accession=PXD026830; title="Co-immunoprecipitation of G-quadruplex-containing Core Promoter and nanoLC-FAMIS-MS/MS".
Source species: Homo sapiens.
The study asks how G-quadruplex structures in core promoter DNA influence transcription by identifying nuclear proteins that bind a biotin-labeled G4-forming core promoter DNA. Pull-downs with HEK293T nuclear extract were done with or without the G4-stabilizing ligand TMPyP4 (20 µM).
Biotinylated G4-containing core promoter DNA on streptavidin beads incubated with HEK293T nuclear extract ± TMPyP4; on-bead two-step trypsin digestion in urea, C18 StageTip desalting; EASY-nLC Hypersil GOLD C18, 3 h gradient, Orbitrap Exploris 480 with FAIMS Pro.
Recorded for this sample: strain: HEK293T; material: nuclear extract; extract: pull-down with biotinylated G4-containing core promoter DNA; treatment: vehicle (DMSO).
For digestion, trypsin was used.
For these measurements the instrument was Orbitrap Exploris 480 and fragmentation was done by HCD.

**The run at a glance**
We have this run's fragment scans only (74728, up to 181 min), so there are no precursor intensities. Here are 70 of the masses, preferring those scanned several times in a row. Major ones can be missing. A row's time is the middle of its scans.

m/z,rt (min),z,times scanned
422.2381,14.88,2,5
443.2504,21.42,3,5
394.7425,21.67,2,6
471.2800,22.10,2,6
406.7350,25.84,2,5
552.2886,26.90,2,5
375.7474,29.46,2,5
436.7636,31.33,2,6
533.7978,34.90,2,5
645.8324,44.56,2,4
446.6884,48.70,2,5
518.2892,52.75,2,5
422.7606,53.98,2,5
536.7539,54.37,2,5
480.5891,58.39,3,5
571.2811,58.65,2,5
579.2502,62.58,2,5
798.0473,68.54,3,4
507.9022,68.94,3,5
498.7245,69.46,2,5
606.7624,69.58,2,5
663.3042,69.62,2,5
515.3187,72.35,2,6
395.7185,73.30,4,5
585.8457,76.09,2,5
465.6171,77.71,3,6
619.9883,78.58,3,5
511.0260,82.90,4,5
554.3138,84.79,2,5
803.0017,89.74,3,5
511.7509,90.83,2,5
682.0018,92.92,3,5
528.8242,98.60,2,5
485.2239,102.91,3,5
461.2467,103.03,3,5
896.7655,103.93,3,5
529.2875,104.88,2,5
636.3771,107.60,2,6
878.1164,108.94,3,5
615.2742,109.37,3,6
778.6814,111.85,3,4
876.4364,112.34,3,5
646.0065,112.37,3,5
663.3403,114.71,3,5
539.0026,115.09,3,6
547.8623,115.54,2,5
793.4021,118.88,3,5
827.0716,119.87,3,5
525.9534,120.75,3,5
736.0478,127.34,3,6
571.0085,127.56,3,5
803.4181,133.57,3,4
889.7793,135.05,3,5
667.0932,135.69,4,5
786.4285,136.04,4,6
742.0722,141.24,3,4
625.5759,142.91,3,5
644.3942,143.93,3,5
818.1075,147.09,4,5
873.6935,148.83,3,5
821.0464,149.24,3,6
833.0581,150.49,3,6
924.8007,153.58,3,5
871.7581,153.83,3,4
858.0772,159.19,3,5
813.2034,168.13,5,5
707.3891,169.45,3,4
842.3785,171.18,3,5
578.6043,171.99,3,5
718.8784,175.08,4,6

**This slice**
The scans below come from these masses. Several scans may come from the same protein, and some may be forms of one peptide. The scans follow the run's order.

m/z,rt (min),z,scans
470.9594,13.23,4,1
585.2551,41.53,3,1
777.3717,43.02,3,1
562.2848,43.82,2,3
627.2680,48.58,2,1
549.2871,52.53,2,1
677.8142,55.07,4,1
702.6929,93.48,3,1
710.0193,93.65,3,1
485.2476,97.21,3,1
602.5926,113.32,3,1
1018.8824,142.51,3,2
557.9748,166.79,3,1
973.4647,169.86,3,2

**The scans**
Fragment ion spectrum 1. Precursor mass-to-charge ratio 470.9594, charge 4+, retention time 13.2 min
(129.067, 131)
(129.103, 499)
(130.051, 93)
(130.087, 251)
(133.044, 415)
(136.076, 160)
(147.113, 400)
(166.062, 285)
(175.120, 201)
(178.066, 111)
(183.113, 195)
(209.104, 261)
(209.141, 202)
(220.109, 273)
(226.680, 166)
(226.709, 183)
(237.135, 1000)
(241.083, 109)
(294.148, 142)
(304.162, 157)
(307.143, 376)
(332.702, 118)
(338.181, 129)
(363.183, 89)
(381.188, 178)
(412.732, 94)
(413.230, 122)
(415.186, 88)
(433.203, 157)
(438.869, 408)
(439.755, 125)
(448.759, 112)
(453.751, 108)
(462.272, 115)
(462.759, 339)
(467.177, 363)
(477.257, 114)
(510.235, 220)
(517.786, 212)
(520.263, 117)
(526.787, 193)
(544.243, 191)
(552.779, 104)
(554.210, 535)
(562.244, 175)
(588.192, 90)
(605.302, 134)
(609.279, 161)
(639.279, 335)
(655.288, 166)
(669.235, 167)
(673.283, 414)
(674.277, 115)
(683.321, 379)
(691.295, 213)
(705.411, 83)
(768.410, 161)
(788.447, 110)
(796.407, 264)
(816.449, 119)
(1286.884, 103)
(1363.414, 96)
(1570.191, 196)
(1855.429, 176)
Peak identities:
147.11	y1
307.14	y2
467.18	y3
554.21	y4
669.24	y5
237.14	b2
338.18	b3
332.70	b6 2+
462.76	b8 2+
526.79	b9 2+
129.10	y1-H2O
130.09	y1-NH3
453.75	b8-H2O 2+
517.79	b9-H2O 2+
209.14	a2
133.04	imm(C(cam))
136.08	imm(Y)
Interpretation: VHTGLRPYQC[Carbamidomethyl]DSC[Carbamidomethyl]C[Carbamidomethyl]K
Confidence: 99%

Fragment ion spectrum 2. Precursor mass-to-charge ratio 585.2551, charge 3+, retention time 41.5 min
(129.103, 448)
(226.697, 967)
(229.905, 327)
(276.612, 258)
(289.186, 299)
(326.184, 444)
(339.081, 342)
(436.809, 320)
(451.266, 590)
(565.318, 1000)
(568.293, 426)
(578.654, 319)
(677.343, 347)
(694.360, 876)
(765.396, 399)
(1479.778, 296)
Peak identities:
451.27	y3
565.32	y4
694.36	y5
765.40	y6
Interpretation: NEEKEEDDAENYRL
Confidence: 90%

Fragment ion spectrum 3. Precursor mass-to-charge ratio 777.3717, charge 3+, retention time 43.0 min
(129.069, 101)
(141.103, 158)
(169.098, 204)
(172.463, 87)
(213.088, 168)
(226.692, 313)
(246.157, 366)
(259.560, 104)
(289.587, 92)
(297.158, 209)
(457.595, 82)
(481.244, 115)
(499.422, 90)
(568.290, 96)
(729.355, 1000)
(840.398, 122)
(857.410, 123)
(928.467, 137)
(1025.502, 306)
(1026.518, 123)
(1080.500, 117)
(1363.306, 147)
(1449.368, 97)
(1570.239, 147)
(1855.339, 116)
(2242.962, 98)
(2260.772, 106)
Peak identities:
246.16	y2
729.36	y7
857.41	y8
1025.50	y10
1080.50	b13
141.10	internal AP-CO
169.10	internal AP
213.09	internal PD
297.16	internal PAQ
481.24	internal PAQPS
Interpretation: GGAPDPSPGATATPGAPAQPSSPDAR
Confidence: 60%

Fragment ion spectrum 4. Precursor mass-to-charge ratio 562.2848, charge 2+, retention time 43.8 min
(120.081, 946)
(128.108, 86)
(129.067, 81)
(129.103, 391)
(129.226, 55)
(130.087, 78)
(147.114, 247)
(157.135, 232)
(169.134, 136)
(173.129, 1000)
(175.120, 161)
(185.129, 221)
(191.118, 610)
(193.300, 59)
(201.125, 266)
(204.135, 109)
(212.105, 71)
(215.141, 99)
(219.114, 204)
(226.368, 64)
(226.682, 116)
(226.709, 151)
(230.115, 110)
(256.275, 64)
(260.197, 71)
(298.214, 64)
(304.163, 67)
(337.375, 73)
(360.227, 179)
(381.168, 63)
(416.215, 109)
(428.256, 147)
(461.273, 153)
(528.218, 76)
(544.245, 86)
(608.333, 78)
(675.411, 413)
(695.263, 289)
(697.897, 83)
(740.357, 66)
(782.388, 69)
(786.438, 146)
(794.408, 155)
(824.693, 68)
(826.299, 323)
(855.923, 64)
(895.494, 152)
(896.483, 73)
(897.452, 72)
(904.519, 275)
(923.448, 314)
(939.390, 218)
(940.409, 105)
Peak identities:
147.11	y1
204.14	y2
360.23	y4
461.27	y5
794.41	y8
923.45	y9
201.13	b2
129.10	y1-H2O
130.09	y1-NH3
173.13	a2
120.08	imm(F)
Interpretation: TVEGEFTGVGK
Confidence: 99%

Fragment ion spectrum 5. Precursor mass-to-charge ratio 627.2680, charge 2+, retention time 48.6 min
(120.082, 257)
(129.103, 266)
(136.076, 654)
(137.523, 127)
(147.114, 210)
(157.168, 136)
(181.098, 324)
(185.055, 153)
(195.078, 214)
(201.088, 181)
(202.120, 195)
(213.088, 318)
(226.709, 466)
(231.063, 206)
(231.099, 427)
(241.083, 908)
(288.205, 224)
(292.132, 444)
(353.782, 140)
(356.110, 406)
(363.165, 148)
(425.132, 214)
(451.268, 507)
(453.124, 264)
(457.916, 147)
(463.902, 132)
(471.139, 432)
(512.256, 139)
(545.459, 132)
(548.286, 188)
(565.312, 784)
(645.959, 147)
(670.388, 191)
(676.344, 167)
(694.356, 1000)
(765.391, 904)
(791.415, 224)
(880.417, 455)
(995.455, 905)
Relative to scan 2, the neutral mass is about 500.22 Da lighter. Shared peaks include that scan's y3, y4, y5 and y6.
Peak identities:
288.21	y2
451.27	y3
565.31	y4
694.36	y5
765.39	y6
880.42	y7
995.46	y8
548.29	y4-NH3
676.34	y5-H2O
241.08	b2-H2O
356.11	b3-H2O
471.14	b4-H2O
231.10	a2
201.09	internal AE
231.06	internal DD
136.08	imm(Y)
Interpretation: EEDDAENYRL
Confidence: 99%

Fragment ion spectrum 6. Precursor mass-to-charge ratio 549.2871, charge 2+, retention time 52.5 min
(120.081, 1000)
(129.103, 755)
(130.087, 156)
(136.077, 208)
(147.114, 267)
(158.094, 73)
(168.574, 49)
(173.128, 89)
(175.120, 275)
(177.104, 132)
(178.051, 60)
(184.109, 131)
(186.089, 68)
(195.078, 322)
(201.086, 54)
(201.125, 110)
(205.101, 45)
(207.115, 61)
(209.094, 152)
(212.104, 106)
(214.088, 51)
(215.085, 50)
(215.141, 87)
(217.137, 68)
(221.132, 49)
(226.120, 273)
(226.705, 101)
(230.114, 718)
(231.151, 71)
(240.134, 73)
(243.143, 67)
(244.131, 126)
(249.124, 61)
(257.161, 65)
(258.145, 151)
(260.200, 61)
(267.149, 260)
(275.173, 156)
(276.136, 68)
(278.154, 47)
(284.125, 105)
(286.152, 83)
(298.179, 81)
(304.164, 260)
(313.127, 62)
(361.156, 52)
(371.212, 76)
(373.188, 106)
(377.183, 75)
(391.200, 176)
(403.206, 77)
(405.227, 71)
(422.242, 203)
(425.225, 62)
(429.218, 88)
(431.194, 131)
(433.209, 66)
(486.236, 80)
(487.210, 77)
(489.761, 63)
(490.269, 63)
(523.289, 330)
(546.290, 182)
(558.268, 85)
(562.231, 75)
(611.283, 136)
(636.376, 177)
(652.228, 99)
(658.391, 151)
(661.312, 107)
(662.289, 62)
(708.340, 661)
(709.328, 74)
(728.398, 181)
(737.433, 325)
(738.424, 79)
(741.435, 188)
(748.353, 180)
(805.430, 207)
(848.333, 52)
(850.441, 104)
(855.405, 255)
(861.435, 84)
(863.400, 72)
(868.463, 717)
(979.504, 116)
Peak identities:
147.11	y1
275.17	y2
422.24	y3
523.29	y4
636.38	y5
868.46	y7
230.11	b2
361.16	b3
129.10	y1-H2O
130.09	y1-NH3
257.16	y2-H2O
258.15	y2-NH3
979.50	y8-NH3
489.76	y8-H2O 2+
212.10	b2-H2O
558.27	b5-NH3
377.18	internal TFQ
490.27	internal LTFQ
120.08	imm(F)
Interpretation: TQMTLTFQK
Confidence: 99%

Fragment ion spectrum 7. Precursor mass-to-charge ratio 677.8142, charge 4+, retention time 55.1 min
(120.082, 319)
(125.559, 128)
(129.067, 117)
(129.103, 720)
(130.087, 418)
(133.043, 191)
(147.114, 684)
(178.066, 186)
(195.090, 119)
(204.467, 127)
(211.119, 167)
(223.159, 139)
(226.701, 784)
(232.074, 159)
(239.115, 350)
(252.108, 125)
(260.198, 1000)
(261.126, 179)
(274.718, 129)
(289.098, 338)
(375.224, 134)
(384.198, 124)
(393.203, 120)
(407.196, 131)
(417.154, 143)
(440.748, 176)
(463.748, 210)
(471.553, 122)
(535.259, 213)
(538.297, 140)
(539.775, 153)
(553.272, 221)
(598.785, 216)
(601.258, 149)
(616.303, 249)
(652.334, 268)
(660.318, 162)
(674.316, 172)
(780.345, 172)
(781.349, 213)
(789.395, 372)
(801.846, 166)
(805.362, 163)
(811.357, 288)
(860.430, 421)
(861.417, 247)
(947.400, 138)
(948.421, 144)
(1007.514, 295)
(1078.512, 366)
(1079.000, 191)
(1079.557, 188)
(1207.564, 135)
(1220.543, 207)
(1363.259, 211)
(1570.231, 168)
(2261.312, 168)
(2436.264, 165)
Peak identities:
147.11	y1
260.20	y2
375.22	y3
538.30	y4
652.33	y5
789.40	y6
860.43	y7
1007.51	y8
1078.51	y9
539.78	y9 2+
948.42	y16 2+
239.12	b2
553.27	b5
407.20	b7 2+
463.75	b8 2+
780.35	b13 2+
129.10	y1-H2O
130.09	y1-NH3
535.26	b5-H2O
598.79	b10-H2O 2+
211.12	a2
129.07	internal GA
252.11	internal HN
261.13	internal PY
289.10	internal C[Carbamidomethyl]Q
417.15	internal C[Carbamidomethyl]QQ
120.08	imm(F)
133.04	imm(C(cam))
Interpretation: HTGEKPYLC[Carbamidomethyl]QQC[Carbamidomethyl]GAAFAHNYDLK
Confidence: 99%

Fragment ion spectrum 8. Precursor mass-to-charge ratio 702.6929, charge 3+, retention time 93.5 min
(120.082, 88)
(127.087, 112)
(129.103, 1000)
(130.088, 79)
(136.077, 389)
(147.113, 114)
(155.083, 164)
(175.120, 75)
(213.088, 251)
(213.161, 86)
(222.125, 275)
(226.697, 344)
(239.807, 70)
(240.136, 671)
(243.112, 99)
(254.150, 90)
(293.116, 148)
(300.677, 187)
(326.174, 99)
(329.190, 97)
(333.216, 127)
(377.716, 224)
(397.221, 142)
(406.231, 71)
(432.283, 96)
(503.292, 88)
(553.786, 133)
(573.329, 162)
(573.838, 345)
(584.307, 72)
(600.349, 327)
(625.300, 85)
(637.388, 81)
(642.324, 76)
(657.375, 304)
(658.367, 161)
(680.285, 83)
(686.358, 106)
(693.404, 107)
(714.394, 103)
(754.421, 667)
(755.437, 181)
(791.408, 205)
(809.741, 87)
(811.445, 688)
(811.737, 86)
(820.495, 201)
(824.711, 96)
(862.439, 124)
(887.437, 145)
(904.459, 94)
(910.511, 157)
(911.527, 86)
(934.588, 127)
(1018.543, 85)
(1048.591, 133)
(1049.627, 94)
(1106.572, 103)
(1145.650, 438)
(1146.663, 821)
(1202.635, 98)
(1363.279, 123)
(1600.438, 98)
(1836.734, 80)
Peak identities:
175.12	y1
503.29	y5
600.35	y6
300.68	y6 2+
657.38	y7
329.19	y7 2+
754.42	y8
377.72	y8 2+
811.45	y9
406.23	y9 2+
910.51	y10
1202.64	y12
243.11	b3
642.32	b7
904.46	b9
397.22	y9-H2O 2+
625.30	b7-NH3
887.44	b9-NH3
254.15	internal VGP
136.08	imm(Y)
Interpretation: AGNLTNAYVYEVGPGPGGITR
Confidence: 99%

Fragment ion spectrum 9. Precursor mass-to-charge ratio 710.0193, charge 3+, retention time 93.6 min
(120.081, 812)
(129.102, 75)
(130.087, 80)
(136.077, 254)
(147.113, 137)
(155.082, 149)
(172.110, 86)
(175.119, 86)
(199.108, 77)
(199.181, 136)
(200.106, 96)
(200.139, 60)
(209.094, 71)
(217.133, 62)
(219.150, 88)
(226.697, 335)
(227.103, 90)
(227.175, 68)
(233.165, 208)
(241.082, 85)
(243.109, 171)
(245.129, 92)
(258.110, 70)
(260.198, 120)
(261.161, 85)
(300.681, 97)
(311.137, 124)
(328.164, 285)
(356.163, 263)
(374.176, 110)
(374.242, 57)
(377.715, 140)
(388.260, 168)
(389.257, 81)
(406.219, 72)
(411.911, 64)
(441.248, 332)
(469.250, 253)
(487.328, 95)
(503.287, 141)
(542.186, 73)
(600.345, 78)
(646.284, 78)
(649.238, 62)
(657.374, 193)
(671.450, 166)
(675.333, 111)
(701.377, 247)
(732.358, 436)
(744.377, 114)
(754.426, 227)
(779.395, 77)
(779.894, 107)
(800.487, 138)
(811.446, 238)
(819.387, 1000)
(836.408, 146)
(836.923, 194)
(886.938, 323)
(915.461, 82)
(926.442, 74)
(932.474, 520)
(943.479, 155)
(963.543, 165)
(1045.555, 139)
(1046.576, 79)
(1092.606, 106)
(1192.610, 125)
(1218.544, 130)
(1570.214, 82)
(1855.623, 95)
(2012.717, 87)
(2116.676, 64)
Relative to scan 8, this peptide measures about 21.98 Da heavier. The peaks in common include scan 8's y1, y5, y6, y6 2+, y7, y8, y8 2+ and y9.
Peak identities:
175.12	y1
389.26	y3
503.29	y5
600.35	y6
300.68	y6 2+
657.37	y7
754.43	y8
377.72	y8 2+
811.45	y9
406.22	y9 2+
779.40	y15 2+
836.41	y16 2+
886.94	y17 2+
943.48	y18 2+
243.11	b3
1218.54	b11
136.08	imm(Y)
779.89	y15 2+ isotope
Interpretation: AGNLTNAYVYEVGPGPGGITR plus a sodium ion in place of a proton (+21.982 Da), site not determined
Confidence: 90%

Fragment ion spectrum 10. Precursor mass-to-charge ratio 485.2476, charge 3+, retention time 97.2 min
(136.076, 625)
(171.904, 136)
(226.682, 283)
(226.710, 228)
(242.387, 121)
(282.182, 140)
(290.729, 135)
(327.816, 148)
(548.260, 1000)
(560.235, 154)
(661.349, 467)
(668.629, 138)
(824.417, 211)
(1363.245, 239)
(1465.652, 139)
Peak identities:
548.26	y4
661.35	y5
824.42	y6
282.18	b3-H2O
136.08	imm(Y)
Interpretation: LSVMAQYLC[Carbamidomethyl]NVR
Confidence: 90%

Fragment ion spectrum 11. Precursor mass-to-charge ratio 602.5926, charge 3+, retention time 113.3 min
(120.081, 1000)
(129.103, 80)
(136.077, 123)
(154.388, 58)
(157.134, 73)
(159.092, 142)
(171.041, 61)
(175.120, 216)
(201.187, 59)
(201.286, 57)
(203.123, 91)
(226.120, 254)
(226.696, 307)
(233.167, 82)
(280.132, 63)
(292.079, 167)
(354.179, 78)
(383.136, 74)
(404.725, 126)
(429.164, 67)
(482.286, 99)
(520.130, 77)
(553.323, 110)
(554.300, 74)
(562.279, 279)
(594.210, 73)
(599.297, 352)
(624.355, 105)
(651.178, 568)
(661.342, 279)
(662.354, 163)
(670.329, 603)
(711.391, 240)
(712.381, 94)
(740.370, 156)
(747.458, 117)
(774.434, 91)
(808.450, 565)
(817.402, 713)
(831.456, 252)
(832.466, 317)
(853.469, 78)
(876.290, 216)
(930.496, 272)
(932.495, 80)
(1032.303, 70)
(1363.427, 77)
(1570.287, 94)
Peak identities:
175.12	y1
599.30	y4
670.33	y5
817.40	y6
930.50	y7
292.08	b2
651.18	b5
876.29	b7
226.12	internal PQ
120.08	imm(F)
136.08	imm(Y)
Interpretation: MC[Carbamidomethyl]DEDPQLFAYNFR
Confidence: 99%
Likely co-fragmented peptide: SPGAQLWLFPSAAGLHR (3+), giving y4 482.29, y5 553.32, b6 554.30, y7 711.39, y8 808.45

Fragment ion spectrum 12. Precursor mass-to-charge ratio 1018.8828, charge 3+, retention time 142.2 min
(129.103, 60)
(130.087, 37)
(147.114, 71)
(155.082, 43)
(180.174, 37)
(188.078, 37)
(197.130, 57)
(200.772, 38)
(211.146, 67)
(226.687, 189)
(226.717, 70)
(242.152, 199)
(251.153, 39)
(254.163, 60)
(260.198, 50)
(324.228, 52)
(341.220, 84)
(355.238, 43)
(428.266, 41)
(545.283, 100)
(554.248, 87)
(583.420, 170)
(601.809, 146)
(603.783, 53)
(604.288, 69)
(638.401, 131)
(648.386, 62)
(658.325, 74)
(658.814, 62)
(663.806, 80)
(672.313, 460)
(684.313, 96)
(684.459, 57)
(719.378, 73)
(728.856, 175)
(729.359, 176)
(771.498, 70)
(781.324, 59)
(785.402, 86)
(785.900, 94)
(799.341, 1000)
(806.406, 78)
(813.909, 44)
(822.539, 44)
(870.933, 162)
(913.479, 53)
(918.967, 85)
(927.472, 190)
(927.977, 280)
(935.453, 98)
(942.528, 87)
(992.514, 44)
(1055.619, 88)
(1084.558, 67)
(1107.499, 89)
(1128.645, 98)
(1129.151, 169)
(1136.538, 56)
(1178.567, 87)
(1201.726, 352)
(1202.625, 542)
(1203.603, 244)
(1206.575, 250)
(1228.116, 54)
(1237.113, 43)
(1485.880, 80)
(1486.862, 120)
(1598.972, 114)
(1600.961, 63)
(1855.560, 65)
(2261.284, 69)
Peak identities:
147.11	y1
260.20	y2
583.42	y5
771.50	y7
1201.73	y11
1485.88	y14
1598.97	y15
254.16	b2
684.31	b5
799.34	b6
1107.50	b9
554.25	b9 2+
603.78	b10 2+
672.31	b11 2+
728.86	b12 2+
785.40	b13 2+
813.91	b14 2+
870.93	b15 2+
927.47	b16 2+
129.10	y1-H2O
130.09	y1-NH3
781.32	b6-H2O
663.81	b11-NH3 2+
918.97	b16-NH3 2+
1228.12	b22-NH3 2+
211.15	internal LP
251.15	internal HI
324.23	internal PLI
545.28	internal PPNVH
604.29	b10 2+ isotope
729.36	b12 2+ isotope
785.90	b13 2+ isotope
927.98	b16 2+ isotope
Interpretation: RPWEDDPPNVHIIGNLPFSVSTPLIIK
Confidence: 99%

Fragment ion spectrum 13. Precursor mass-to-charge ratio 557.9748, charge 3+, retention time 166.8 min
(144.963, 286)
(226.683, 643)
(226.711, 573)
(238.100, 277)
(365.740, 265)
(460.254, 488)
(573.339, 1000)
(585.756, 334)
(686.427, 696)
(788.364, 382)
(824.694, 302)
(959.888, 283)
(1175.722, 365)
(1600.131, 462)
Peak identities:
460.25	y4
573.34	y5
686.43	y6
788.36	b7
Interpretation: TQGLLC[Carbamidomethyl]DVVILVEGR
Confidence: 90%

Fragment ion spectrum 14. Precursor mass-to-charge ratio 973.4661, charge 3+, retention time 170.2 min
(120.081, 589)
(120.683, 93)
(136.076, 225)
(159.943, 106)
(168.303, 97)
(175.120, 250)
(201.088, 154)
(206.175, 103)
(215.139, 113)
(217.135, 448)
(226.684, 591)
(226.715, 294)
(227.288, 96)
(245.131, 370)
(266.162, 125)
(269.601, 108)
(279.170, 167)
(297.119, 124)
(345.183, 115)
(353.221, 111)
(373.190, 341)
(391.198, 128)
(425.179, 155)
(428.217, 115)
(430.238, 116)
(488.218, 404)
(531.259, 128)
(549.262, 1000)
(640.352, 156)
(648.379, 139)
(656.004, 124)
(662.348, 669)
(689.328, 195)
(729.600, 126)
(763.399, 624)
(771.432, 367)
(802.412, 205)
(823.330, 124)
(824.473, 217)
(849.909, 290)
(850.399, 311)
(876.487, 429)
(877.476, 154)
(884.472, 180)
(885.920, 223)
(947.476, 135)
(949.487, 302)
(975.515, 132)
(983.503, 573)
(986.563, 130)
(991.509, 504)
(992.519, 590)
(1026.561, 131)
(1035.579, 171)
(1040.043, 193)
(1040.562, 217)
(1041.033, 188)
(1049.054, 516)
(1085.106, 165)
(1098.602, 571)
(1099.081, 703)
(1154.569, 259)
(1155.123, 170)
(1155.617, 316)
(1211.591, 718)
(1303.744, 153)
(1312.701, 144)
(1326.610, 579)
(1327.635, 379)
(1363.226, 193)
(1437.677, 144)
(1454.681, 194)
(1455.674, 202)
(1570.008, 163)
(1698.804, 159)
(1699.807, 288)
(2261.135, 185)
Peak identities:
175.12	y1
391.20	y3
549.26	y5
662.35	y6
763.40	y7
876.49	y8
991.51	y9
1154.57	y10
1211.59	y11
1326.61	y12
1454.68	y13
1698.80	y15
849.91	y15 2+
802.41	b8
949.49	b9
373.19	y3-H2O
531.26	y5-H2O
430.24	y8-NH3 2+
1437.68	y13-NH3
488.22	internal PFQD
120.08	imm(F)
136.08	imm(Y)
992.52	y9 isotope
1455.67	y13 isotope
1699.81	y15 isotope
Interpretation: LASC[Carbamidomethyl]LSAVFAEAPFQDGYDLTIGTSER
Confidence: 99%

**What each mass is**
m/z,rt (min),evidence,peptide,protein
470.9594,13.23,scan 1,VHTGLRPYQC[Carbamidomethyl]DSC[Carbamidomethyl]C[Carbamidomethyl]K,ZBTB7A
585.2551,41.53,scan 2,NEEKEEDDAENYRL,TFB1M
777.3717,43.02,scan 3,GGAPDPSPGATATPGAPAQPSSPDAR (uncertain),"ZBTB7A, if the peptide is right"
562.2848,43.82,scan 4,TVEGEFTGVGK,SPOUT1
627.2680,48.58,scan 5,EEDDAENYRL,TFB1M
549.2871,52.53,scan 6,TQMTLTFQK,TFB1M
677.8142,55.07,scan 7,HTGEKPYLC[Carbamidomethyl]QQC[Carbamidomethyl]GAAFAHNYDLK,ZBTB7A
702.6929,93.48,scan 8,AGNLTNAYVYEVGPGPGGITR,TFB1M
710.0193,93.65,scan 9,"AGNLTNAYVYEVGPGPGGITR plus a sodium ion in place of a proton (+21.982 Da), site not determined",TFB1M
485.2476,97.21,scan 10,LSVMAQYLC[Carbamidomethyl]NVR,TFB1M
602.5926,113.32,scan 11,MC[Carbamidomethyl]DEDPQLFAYNFR,TFB1M
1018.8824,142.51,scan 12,RPWEDDPPNVHIIGNLPFSVSTPLIIK,TFB1M
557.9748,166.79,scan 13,TQGLLC[Carbamidomethyl]DVVILVEGR,ZBTB7A
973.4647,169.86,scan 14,LASC[Carbamidomethyl]LSAVFAEAPFQDGYDLTIGTSER,SPOUT1

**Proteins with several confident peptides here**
- Scans 1, 7 and 13: 3 peptides of Zinc finger and BTB domain-containing protein 7A (ZBTB7A, O95365). These scans cover residues 29-43, 432-454 and 459-473 of its 584 residues. Scan 3 may belong here too.
- Scans 2, 5, 6, 8, 9, 10, 11 and 12: 7 peptides of Dimethyladenosine transferase 1, mitochondrial (TFB1M, Q8WVM0). These scans cover residues 51-71, 127-153, 170-178, 196-207, 310-323 and 333-346 of its 346 residues.
- Scans 4 and 14: 2 peptides of 28S rRNA (uridine-N(3))-methyltransferase (SPOUT1, Q5T280). These scans cover residues 124-134 and 266-292 of its 376 residues.